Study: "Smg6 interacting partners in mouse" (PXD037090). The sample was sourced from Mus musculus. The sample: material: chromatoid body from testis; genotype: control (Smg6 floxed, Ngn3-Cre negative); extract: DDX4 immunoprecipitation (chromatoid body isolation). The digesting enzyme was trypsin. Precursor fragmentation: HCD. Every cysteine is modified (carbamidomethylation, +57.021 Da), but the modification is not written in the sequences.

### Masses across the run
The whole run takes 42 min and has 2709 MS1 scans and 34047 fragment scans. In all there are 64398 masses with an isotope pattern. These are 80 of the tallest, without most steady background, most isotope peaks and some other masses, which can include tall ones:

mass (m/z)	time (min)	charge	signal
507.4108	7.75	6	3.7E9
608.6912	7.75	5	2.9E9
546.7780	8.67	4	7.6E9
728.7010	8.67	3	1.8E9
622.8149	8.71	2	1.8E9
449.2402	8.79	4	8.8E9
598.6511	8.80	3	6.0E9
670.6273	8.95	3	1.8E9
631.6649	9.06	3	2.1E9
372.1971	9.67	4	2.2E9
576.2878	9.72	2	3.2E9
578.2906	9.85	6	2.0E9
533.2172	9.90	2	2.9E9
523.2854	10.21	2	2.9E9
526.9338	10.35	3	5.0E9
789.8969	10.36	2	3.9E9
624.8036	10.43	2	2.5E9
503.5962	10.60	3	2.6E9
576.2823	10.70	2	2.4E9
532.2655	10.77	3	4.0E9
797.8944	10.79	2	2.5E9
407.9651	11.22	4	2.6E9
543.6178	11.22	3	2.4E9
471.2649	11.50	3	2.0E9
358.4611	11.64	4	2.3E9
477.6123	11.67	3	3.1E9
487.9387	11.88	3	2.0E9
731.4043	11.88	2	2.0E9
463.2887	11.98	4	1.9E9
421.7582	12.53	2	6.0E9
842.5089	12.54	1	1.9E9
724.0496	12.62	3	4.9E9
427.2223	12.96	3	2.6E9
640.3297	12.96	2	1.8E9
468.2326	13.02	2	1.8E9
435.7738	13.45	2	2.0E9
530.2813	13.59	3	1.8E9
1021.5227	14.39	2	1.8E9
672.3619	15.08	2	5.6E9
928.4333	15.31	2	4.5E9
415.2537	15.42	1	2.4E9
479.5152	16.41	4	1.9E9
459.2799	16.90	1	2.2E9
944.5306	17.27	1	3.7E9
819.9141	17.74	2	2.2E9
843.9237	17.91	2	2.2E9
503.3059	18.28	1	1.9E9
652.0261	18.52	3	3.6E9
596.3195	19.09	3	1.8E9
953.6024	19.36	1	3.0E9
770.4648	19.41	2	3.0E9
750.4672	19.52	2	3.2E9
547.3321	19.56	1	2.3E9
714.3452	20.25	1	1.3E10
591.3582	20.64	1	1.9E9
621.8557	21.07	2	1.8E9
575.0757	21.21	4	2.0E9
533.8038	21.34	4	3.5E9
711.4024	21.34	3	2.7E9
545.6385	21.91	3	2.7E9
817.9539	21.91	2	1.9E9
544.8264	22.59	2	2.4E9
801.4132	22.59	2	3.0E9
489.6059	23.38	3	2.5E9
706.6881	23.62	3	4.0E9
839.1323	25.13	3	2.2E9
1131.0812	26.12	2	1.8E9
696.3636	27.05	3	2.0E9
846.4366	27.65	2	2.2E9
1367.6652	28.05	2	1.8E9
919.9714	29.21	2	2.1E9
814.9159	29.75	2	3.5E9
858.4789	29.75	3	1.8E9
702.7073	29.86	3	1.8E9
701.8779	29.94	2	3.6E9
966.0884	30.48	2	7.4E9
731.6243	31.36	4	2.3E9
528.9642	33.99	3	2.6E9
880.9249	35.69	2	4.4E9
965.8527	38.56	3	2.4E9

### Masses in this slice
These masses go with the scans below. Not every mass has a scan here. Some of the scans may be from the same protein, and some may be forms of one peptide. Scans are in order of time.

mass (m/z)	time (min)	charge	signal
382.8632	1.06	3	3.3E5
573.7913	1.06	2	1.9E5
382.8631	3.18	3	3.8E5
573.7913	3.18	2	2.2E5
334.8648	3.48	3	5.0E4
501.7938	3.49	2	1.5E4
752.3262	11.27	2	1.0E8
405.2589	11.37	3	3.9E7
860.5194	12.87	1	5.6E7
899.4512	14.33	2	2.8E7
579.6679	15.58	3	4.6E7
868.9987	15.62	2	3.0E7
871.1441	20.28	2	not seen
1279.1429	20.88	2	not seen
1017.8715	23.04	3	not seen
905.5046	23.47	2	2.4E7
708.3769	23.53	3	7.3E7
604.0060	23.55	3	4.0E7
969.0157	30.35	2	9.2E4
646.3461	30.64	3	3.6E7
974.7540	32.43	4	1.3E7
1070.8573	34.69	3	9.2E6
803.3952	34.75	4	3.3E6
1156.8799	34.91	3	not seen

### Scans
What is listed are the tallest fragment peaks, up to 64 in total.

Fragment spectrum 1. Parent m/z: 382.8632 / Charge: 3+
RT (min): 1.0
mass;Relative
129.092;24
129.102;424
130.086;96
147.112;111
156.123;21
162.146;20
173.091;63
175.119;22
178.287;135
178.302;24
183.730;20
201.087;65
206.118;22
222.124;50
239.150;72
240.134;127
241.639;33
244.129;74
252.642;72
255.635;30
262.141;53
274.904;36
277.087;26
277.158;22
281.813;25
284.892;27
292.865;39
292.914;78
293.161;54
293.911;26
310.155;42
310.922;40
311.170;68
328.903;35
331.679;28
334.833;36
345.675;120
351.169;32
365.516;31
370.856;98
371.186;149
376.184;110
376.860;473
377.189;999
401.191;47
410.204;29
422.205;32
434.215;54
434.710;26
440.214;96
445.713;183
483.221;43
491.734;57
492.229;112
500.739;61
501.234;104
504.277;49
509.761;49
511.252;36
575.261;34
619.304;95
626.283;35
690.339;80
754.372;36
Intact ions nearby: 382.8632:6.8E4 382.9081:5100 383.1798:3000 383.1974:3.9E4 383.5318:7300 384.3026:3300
Assigned peaks:
147.112	y1 +K
262.141	y2 +D
376.184	y3 +N
504.277	y4 +K
252.642	y4^2
619.304	y5 +D
310.155	y5^2
690.339	y6 +A
345.675	y6^2
445.713	y8^2 +AE
509.761	y9^2 +K
500.739	b9^2
129.102	y1-H2O
130.086	y1-NH3
244.129	y2-H2O
401.191	y7-H2O^2
239.150	b2-H2O
240.134	b2-NH3
311.170	b3-NH3
440.214	b4-NH3
511.252	b5-NH3
255.635	b5-H2O^2
626.283	b6-NH3
754.372	b7-NH3
434.215	b8-H2O^2
434.710	b8-NH3^2
491.734	b9-H2O^2
492.229	b9-NH3^2
376.860	p-H2O^3
377.189	p-NH3^3
173.091	internal AE-CO
201.087	internal AE
ID: QKAEADKNDK
Assignment confidence: firm, 99%
From: Heat shock protein HSP 90-alpha (Hsp90aa1, P07901) (or a close relative)

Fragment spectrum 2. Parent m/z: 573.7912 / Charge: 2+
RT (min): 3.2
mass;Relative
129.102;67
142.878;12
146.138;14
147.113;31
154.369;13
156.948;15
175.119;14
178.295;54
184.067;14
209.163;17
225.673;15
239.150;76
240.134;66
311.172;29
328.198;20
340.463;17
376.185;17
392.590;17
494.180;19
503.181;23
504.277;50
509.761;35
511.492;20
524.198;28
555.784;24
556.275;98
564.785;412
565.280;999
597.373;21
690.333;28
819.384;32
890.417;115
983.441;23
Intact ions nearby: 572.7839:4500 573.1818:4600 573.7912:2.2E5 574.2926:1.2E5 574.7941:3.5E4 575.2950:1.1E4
Same neutral mass as scan 1, at another charge, but 2 min later. Shared peaks include scan 1's y1, y3, y4 and y9^2.
Assigned peaks:
147.113	y1 +K
376.185	y3 +ND
504.277	y4 +K
819.384	y7 +EAD
890.417	y8 +A
509.761	y9^2 +K
328.198	b3 +QKA
129.102	y1-H2O
239.150	b2-H2O
240.134	b2-NH3
311.172	b3-NH3
983.441	b9-NH3
564.785	p-H2O^2
565.280	p-NH3^2
ID: QKAEADKNDK
Assignment confidence: firm, 99%
From: Heat shock protein HSP 90-alpha (Hsp90aa1, P07901) (or a close relative)

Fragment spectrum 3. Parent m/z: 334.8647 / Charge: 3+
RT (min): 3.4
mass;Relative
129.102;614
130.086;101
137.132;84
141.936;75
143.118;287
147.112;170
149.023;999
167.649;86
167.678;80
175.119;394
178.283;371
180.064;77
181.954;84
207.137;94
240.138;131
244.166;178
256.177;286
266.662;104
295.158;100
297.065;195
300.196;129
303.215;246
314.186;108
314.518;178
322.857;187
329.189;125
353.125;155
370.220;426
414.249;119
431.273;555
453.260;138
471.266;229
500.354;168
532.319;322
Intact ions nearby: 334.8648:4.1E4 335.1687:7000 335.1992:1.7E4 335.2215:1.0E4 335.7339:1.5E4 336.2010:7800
Assigned peaks:
175.119	y1 +R
303.215	y2 +K
431.273	y3 +Q
532.319	y4 +T
266.662	y4^2
256.177	b2 +RV
370.220	b3 +N
471.266	b4 +T
414.249	y3-NH3
453.260	b4-H2O
329.189	p-NH3^3
ID: RVNTTQKR
Assignment confidence: firm, 99%
From: Large ribosomal subunit protein uL4 (Rpl4, Q9D8E6)

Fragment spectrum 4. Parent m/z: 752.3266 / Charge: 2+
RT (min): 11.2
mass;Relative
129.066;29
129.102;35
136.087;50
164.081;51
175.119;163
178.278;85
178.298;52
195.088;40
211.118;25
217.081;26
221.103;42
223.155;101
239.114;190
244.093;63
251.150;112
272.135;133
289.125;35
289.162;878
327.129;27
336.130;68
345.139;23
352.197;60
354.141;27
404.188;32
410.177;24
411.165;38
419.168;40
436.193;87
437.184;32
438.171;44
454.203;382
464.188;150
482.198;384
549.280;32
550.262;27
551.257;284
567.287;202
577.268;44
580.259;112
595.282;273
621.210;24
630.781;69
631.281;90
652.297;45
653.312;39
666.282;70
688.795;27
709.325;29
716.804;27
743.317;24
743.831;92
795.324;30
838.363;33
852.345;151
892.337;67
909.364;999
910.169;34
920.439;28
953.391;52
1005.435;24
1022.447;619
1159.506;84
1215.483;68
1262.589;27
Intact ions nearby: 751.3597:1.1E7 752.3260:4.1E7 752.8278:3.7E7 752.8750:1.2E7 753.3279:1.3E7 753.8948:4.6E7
Assigned peaks: nothing assigned
ID: no confident match

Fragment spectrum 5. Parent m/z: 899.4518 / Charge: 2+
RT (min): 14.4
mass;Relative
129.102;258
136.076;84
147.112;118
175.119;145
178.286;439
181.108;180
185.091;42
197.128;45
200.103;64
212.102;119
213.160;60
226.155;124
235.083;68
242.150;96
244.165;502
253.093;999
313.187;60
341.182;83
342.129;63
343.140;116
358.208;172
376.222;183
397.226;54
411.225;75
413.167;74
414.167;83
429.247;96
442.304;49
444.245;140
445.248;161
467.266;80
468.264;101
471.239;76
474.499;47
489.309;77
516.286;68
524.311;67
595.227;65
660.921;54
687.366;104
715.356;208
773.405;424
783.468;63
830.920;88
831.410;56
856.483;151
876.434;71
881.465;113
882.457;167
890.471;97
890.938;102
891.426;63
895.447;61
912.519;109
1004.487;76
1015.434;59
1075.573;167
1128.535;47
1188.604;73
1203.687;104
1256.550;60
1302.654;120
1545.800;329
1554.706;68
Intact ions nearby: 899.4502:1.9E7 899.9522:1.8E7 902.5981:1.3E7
Assigned peaks:
147.112	y1 +K
244.165	y2 +P
358.208	y3 +N
429.247	y4 +A
783.468	y7 +LQL
912.519	y8 +E
1075.573	y9 +Y
1203.687	y10 +K
1545.800	y13 +PNM
773.405	y13^2
830.920	y14^2 +D
253.093	b2 +HD
595.227	b5 +PNM
1015.434	b8 +KYE
1128.535	b9 +L
1256.550	b10 +Q
129.102	y1-H2O
226.155	y2-H2O
341.182	y3-NH3
235.083	b2-H2O
890.938	p-NH3^2
212.102	internal PN
242.150	internal LQ
313.187	internal QLA
343.140	internal PNM
471.239	internal PNMK
136.076	imm. Y
ID: HDPNMKYELQLANPK
Assignment confidence: firm, 99%
From: Pre-mRNA-processing-splicing factor 8 (Prpf8, Q99PV0)

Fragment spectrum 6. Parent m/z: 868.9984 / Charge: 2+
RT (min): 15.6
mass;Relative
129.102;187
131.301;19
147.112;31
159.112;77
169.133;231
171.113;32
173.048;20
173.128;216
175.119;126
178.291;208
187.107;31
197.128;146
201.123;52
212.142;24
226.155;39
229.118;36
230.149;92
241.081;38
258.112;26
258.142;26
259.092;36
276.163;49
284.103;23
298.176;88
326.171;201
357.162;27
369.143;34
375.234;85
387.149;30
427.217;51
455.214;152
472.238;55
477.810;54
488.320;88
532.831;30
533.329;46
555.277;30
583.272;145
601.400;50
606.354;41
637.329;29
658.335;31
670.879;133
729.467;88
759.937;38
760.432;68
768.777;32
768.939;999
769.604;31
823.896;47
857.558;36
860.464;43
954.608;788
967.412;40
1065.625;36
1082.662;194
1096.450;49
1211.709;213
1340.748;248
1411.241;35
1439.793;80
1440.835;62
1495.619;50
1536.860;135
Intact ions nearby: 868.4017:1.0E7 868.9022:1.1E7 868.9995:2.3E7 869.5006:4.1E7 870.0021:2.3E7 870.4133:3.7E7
Assigned peaks:
175.119	y1 +R
276.163	y2 +T
375.234	y3 +V
488.320	y4 +I
601.400	y5 +I
729.467	y6 +Q
857.558	y7 +K
954.608	y8 +P
477.810	y8^2
1082.662	y9 +Q
1211.709	y10 +E
606.354	y10^2
1340.748	y11 +E
670.879	y11^2
1536.860	y13 +PV
768.939	y13^2
201.123	b2 +SL
298.176	b3 +P
1065.625	y9-NH3
532.831	y9-H2O^2
533.329	y9-NH3^2
759.937	y13-H2O^2
760.432	y13-NH3^2
637.329	b6-H2O
173.128	a2
169.133	internal PV-CO
197.128	internal PV
226.155	internal PK
229.118	internal VE
241.081	internal EE-H2O
259.092	internal EE
326.171	internal PVE
387.149	internal EEQ
455.214	internal PVEE
583.272	internal PVEEQ
ID: SLPVEEQPKQIIVTR
Assignment confidence: firm, 99%
From: Pre-mRNA-processing-splicing factor 8 (Prpf8, Q99PV0)

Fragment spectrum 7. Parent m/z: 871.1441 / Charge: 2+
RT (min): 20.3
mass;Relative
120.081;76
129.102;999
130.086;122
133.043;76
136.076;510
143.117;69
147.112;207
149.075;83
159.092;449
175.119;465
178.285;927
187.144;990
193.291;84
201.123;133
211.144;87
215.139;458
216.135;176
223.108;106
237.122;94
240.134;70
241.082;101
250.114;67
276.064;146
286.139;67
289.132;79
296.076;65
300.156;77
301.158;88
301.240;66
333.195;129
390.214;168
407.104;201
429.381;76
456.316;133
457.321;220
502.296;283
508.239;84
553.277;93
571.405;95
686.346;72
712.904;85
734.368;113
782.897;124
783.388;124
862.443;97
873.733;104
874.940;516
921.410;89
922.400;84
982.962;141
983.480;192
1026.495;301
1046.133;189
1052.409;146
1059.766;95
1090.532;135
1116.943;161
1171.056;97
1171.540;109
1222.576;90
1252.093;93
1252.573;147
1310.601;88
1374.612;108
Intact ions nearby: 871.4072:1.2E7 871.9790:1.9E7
Assigned peaks: nothing assigned
ID: no peptide assigned

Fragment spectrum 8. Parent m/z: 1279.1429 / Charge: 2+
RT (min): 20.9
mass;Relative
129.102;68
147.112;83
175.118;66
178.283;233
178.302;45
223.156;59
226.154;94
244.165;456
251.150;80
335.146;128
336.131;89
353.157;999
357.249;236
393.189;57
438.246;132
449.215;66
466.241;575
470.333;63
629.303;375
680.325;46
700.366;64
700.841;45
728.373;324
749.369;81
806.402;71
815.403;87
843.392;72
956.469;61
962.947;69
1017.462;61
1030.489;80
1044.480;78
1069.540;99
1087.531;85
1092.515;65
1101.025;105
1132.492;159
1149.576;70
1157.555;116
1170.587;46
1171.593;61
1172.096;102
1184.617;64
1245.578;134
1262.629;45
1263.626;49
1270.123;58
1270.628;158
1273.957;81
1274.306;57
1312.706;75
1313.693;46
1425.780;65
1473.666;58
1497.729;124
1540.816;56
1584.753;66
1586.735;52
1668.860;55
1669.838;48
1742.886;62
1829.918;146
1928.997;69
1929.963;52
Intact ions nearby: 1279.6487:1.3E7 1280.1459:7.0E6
Assigned peaks:
147.112	y1 +K
244.165	y2 +P
357.249	y3 +L
470.333	y4 +I
1184.617	y10
1312.706	y11 +K
1425.780	y12 +I
1540.816	y13 +D
1742.886	y15 +SD
1829.918	y16 +S
1928.997	y17 +V
1171.593	y20^2 +HIY
353.157	b3 +TNH
466.241	b4 +I
629.303	b5 +Y
728.373	b6 +V
815.403	b7 +S
1017.462	b9 +SD
1132.492	b10 +D
1245.578	b11 +I
962.947	b17^2
1044.480	b18^2 +Y
1101.025	b19^2 +I
1157.555	b20^2 +L
129.102	y1-H2O
226.154	y2-H2O
335.146	b3-H2O
336.131	b3-NH3
449.215	b4-NH3
1586.735	b14-NH3
1092.515	b19-NH3^2
438.246	a4
1270.123	p-H2O^2
1270.628	p-NH3^2
223.156	internal HI-CO
251.150	internal HI
1172.096	y20^2 iso1
ID: TNHIYVSSDDIKETGYTYILPK
Assignment confidence: firm, 99%
From: Pre-mRNA-processing-splicing factor 8 (Prpf8, Q99PV0)

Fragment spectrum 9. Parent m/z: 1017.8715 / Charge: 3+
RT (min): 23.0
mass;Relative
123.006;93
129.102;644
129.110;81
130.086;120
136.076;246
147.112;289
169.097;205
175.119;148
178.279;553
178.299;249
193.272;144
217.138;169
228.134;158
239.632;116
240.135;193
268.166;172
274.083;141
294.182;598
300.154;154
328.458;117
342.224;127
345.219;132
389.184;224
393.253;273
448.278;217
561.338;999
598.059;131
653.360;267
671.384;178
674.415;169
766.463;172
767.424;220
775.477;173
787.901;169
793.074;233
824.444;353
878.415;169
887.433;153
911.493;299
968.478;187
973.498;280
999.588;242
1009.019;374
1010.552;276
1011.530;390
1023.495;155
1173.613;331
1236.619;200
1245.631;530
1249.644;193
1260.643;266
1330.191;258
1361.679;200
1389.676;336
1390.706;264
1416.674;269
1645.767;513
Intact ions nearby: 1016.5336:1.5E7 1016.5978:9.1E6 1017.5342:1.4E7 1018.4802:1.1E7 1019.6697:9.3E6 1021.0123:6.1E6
Assigned peaks: nothing assigned
ID: no reliable match

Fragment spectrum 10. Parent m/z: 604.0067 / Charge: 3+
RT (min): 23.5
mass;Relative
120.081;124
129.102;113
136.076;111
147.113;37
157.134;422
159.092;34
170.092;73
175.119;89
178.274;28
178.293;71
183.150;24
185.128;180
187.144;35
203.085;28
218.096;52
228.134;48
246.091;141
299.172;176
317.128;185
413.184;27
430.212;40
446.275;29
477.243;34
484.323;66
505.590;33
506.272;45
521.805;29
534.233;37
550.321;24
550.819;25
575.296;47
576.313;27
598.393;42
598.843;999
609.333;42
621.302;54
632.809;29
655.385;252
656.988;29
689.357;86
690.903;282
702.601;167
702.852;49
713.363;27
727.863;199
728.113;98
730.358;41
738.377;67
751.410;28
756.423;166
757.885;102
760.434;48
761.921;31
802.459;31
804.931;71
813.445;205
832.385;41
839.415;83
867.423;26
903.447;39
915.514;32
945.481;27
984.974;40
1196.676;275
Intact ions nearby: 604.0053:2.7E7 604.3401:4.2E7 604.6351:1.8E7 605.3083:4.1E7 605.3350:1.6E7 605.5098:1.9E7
Assigned peaks:
175.119	y1 +R
484.323	y4 +PLV
760.434	y6 +FE
521.805	y9^2 +GPK
550.321	y10^2 +G
1196.676	y11 +P
598.843	y11^2
655.385	y12^2 +I
690.903	y13^2 +A
756.423	y14^2 +M
813.445	y15^2 +N
185.128	b2 +AL
299.172	b3 +N
430.212	b4 +M
804.931	y15-NH3^2
413.184	b4-NH3
157.134	a2
203.085	internal MA
218.096	internal NM-CO
228.134	internal LN
246.091	internal NM
317.128	internal NMA
120.081	imm. F
550.819	y10^2 iso1
ID: ALNMAIPGGPKFEPLVR
Assignment confidence: firm, 99%
From: Pre-mRNA-processing-splicing factor 8 (Prpf8, Q99PV0)

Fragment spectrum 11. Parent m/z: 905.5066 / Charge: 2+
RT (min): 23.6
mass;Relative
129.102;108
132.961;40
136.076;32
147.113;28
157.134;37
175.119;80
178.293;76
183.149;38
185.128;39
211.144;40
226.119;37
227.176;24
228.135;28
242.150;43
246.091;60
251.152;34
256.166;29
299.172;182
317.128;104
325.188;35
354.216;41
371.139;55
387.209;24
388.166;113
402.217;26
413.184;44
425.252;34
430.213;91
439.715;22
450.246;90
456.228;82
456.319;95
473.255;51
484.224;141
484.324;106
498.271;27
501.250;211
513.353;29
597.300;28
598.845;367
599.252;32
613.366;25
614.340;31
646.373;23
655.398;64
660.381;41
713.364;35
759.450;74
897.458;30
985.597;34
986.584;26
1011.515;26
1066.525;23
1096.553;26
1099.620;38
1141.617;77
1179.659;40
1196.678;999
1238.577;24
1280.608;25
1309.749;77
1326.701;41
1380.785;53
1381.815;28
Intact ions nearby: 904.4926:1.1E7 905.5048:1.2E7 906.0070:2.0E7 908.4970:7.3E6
The same neutral mass as scan 10, in a different charge state and at about the same time. Recurring here: that scan's b2, b3, b4, y1, y4, y11 and y11^2.
Assigned peaks:
175.119	y1 +R
484.324	y4 +PLV
613.366	y5 +E
985.597	y8 +PKF
1099.620	y10 +GG
1196.678	y11 +P
598.845	y11^2
1309.749	y12 +I
1380.785	y13 +A
185.128	b2 +AL
299.172	b3 +N
430.213	b4 +M
501.250	b5 +A
614.340	b6 +I
1326.701	b13
1179.659	y11-NH3
646.373	y12-H2O^2
413.184	b4-NH3
484.224	b5-NH3
597.300	b6-NH3
157.134	a2
402.217	a4
473.255	a5
183.149	internal IP-CO
211.144	internal IP
228.135	internal LN
246.091	internal NM
317.128	internal NMA
325.188	internal IPGG
ID: ALNMAIPGGPKFEPLVR
Assignment confidence: firm, 99%
From: Pre-mRNA-processing-splicing factor 8 (Prpf8, Q99PV0)

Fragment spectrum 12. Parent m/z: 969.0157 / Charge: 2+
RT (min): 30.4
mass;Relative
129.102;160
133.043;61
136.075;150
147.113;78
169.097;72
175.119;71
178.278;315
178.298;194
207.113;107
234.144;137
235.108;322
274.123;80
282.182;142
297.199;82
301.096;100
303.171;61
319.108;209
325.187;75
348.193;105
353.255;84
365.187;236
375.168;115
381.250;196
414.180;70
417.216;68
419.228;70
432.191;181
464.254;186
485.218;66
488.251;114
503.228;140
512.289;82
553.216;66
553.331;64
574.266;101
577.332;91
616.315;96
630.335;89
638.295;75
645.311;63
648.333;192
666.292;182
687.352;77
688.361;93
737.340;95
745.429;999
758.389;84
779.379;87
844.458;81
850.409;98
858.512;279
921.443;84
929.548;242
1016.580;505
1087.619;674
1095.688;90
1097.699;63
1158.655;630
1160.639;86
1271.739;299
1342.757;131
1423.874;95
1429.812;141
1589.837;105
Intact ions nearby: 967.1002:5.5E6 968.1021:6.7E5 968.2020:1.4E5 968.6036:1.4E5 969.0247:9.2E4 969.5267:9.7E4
Assigned peaks:
147.113	y1 +K
234.144	y2 +S
365.187	y3 +M
464.254	y4 +V
577.332	y5 +L
745.429	y7 +PA
858.512	y8 +L
929.548	y9 +A
1016.580	y10 +S
1087.619	y11 +A
1158.655	y12 +A
1271.739	y13 +L
1429.812	y15 +SA
1589.837	y16 +C
235.108	b2 +YA
348.193	b3 +I
666.292	b6 +CSA
779.379	b7 +L
850.409	b8 +A
921.443	b9 +A
129.102	y1-H2O
207.113	a2
638.295	a6
169.097	internal PA
274.123	internal IC
282.182	internal ALP
301.096	internal CSA-H2O
319.108	internal CSA
381.250	internal PALV
432.191	internal AICS
512.289	internal PALVM
133.043	imm. C(cam)
136.075	imm. Y
ID: YAICSALAASALPALVMSK
Assignment confidence: firm, 99%
From: Large ribosomal subunit protein uL4 (Rpl4, Q9D8E6)

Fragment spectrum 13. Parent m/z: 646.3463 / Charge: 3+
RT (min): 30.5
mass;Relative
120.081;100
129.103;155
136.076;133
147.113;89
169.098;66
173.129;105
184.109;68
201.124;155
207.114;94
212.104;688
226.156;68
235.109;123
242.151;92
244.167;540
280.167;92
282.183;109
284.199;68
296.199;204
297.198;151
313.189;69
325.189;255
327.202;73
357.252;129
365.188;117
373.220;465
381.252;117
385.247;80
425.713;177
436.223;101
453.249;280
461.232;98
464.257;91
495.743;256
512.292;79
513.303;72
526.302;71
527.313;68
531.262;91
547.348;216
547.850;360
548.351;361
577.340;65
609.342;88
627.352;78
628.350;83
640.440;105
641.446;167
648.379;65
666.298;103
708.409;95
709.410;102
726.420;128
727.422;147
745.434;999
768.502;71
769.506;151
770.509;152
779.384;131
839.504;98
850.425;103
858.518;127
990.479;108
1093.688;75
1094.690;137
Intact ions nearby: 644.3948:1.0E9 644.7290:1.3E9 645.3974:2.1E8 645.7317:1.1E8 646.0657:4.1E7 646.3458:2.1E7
Same neutral mass as scan 12, at another charge and at about the same time. The peaks in common include scan 12's b7, b8, y1, y3, y4, y5, y7 and y8.
Assigned peaks:
147.113	y1 +K
365.188	y3 +MS
464.257	y4 +V
577.340	y5 +L
648.379	y6 +A
745.434	y7 +P
373.220	y7^2
858.518	y8 +L
235.109	b2 +YA
666.298	b6
779.384	b7 +L
850.425	b8 +A
129.103	y1-H2O
280.167	y5-H2O^2
727.422	y7-H2O
990.479	b10-H2O
207.114	a2
282.183	internal ALP
284.199	internal ALV
381.252	internal PALV
512.292	internal PALVM
136.076	imm. Y
ID: YAICSALAASALPALVMSK
Assignment confidence: firm, 99%
From: Large ribosomal subunit protein uL4 (Rpl4, Q9D8E6)

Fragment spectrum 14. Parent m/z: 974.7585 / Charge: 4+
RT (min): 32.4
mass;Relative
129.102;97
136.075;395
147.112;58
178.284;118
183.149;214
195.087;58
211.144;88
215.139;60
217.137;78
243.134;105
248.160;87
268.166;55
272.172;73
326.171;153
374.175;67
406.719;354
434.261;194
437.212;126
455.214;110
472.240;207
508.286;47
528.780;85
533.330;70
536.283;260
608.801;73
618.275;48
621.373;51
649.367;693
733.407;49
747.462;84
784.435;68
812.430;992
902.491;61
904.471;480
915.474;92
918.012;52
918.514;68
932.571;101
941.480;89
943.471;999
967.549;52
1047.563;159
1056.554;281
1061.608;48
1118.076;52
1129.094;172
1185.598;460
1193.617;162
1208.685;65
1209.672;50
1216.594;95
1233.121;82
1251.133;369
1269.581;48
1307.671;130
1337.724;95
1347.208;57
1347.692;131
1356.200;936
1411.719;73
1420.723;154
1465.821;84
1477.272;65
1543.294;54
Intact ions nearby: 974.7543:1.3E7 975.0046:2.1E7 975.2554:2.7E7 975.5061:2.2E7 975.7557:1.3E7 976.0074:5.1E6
Assigned peaks:
147.112	y1 +K
248.160	y2 +T
434.261	y4 +SV
533.330	y5 +V
747.462	y7 +TL
932.571	y9 +GK
1061.608	y10 +E
1208.685	y11 +F
1337.724	y12 +E
1465.821	y13 +K
733.407	y13^2
918.012	y16^2 +QQL
967.549	y17^2 +V
1047.563	y18^2 +C
1129.094	y19^2 +Y
1193.617	y20^2 +E
1251.133	y21^2 +D
1307.671	y22^2 +I
1356.200	y23^2 +P
904.471	y23^3
1420.723	y24^2 +E
1477.272	y25^2 +I
195.087	b2 +HG
437.212	b4 +LE
536.283	b5 +V
649.367	b6 +I
812.430	b7 +Y
406.719	b7^2
943.471	b8 +M
472.240	b8^2
1056.554	b9 +I
528.780	b9^2
1185.598	b10 +E
129.102	y1-H2O
1347.208	y23-H2O^2
1347.692	y23-NH3^2
1411.719	y24-H2O^2
508.286	a5
621.373	a6
784.435	a7
915.474	a8
183.149	internal PI-CO
211.144	internal PI
215.139	internal TL
243.134	internal LE
326.171	internal PID
374.175	internal MIE
455.214	internal EPID
618.275	internal PIDEY
136.075	imm. Y
918.514	y16^2 iso1
ID: HGLEVIYMIEPIDEYCVQQLKEFEGKTLVSVTK
Assignment confidence: good, 90%
From: Heat shock protein HSP 90-alpha (Hsp90aa1, P07901)

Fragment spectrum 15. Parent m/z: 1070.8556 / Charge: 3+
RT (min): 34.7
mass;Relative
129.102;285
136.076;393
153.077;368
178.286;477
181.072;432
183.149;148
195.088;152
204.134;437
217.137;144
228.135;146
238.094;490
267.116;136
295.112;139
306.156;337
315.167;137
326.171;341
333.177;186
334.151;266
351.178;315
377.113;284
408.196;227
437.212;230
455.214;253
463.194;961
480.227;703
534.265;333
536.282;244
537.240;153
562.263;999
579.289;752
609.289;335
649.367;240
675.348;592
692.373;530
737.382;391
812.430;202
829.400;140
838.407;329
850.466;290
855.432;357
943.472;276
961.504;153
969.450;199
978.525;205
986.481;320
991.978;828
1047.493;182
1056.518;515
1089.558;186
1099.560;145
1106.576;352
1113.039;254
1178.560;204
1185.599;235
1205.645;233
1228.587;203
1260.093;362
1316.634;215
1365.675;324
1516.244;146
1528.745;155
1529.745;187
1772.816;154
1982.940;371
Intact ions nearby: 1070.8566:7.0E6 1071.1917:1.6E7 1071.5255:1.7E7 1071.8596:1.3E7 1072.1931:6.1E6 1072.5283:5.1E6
Assigned peaks:
204.134	y2 +GK
333.177	y3 +E
609.289	y5 +EF
737.382	y6 +K
850.466	y7 +L
978.525	y8 +Q
1106.576	y9 +Q
1205.645	y10 +V
1365.675	y11 +C
1528.745	y12 +Y
829.400	y13^2 +E
1772.816	y14 +D
1982.940	y16 +PI
991.978	y16^2
1113.039	y18^2 +IE
1178.560	y19^2 +M
1260.093	y20^2 +Y
1316.634	y21^2 +I
181.072	b1 +(carb)-H
238.094	b2 +G
351.178	b3 +L
480.227	b4 +E
579.289	b5 +V
692.373	b6 +I
855.432	b7 +Y
986.481	b8 +M
1099.560	b9 +I
1228.587	b10 +E
129.102	y1-H2O
315.167	y3-H2O
961.504	y8-NH3
1089.558	y9-NH3
1047.493	y17-H2O^2
153.077	a1
228.135	internal VQ
267.116	internal YM-CO
295.112	internal YM
326.171	internal PID
408.196	internal IYM
455.214	internal EPID
537.240	internal YMIE
136.076	imm. Y
1529.745	y12 iso1
ID: (carb)-HGLEVIYMIEPIDEYCVQQLKEFEGK
Assignment confidence: good, 85%
From: Heat shock protein HSP 90-alpha (Hsp90aa1, P07901)

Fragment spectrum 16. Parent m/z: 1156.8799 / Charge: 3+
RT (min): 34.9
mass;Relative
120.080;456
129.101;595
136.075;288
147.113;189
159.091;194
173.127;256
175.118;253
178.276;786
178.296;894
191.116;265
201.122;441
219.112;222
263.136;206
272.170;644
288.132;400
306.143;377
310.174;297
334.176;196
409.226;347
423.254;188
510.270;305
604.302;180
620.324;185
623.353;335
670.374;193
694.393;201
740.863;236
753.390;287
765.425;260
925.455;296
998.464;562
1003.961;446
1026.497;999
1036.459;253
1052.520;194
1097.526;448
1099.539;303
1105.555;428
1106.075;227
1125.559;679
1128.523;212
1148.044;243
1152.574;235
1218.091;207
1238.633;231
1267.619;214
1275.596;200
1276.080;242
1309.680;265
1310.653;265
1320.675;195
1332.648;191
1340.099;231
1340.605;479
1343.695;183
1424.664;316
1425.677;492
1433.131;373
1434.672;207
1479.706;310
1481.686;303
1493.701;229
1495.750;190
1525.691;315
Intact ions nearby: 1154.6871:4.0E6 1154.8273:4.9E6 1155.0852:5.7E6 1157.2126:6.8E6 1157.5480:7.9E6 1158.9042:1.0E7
Assigned peaks:
175.118	y1 +R
272.170	y2 +P
409.226	y3 +H
510.270	y4 +T
623.353	y5 +L
694.393	y6 +A
765.425	y7 +A
925.455	y8 +C
1026.497	y9 +T
1125.559	y10 +V
1238.633	y11 +L
1309.680	y12 +A
1003.961	y18^2
1218.091	y22^2
1275.596	y23^2 +D
1340.099	y24^2 +E
1433.131	y25^2 +W
1525.691	y27^2 +GQ
219.112	b2 +AF
306.143	b3 +S
604.302	b6 +LGQ
1424.664	y25-NH3^2
288.132	b3-H2O
191.116	a2
120.080	imm. F
159.091	imm. W
1340.605	y24^2 iso1
ID: AFSLGQWEDSLEVSSFCSEALVTCAALTHPR
Assignment confidence: firm, 99%
From: Proline-, glutamic acid- and leucine-rich protein 1 (Pelp1, Q9DBD5)

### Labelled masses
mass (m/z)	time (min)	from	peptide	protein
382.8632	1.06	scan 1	QKAEADKNDK	Hsp90aa1 (or a close relative)
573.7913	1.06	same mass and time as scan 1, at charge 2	QKAEADKNDK	Hsp90aa1 (or a close relative)
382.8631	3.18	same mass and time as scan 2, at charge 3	QKAEADKNDK	Hsp90aa1 (or a close relative)
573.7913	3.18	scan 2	QKAEADKNDK	Hsp90aa1 (or a close relative)
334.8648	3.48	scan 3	RVNTTQKR	Rpl4
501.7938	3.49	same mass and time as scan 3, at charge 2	RVNTTQKR	Rpl4
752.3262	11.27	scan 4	no label	-
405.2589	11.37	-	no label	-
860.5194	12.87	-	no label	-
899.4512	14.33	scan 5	HDPNMKYELQLANPK	Prpf8
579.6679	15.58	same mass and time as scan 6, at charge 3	SLPVEEQPKQIIVTR	Prpf8
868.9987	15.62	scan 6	SLPVEEQPKQIIVTR	Prpf8
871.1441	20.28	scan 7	no label	-
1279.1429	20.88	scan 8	TNHIYVSSDDIKETGYTYILPK	Prpf8
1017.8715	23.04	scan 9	no label	-
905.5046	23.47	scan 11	ALNMAIPGGPKFEPLVR	Prpf8
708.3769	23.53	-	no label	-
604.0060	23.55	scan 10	ALNMAIPGGPKFEPLVR	Prpf8
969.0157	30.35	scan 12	YAICSALAASALPALVMSK	Rpl4
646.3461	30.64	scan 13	YAICSALAASALPALVMSK	Rpl4
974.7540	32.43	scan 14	HGLEVIYMIEPIDEYCVQQLKEFEGKTLVSVTK	Hsp90aa1
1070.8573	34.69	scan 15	(carb)-HGLEVIYMIEPIDEYCVQQLKEFEGK	Hsp90aa1
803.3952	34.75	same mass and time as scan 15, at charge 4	(carb)-HGLEVIYMIEPIDEYCVQQLKEFEGK	Hsp90aa1
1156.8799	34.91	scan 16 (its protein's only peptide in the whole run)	AFSLGQWEDSLEVSSFCSEALVTCAALTHPR	Pelp1 (rests on one peptide)

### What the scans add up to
- Scans 1, 2, 14 and 15: 3 peptides of Heat shock protein HSP 90-alpha (Hsp90aa1, P07901). These scans cover residues 515-547 and 649-658 of its 733 residues. 1 of the peptides could also come from a close relative.
- Scans 3, 12 and 13: 2 peptides of Large ribosomal subunit protein uL4 (Rpl4, Q9D8E6). These scans cover residues 114-140 of its 419 residues.
- Scans 5, 6, 8, 10 and 11: 4 peptides of Pre-mRNA-processing-splicing factor 8 (Prpf8, Q99PV0). These scans cover residues 268-284, 1851-1865, 2087-2108 and 2288-2302 of its 2335 residues.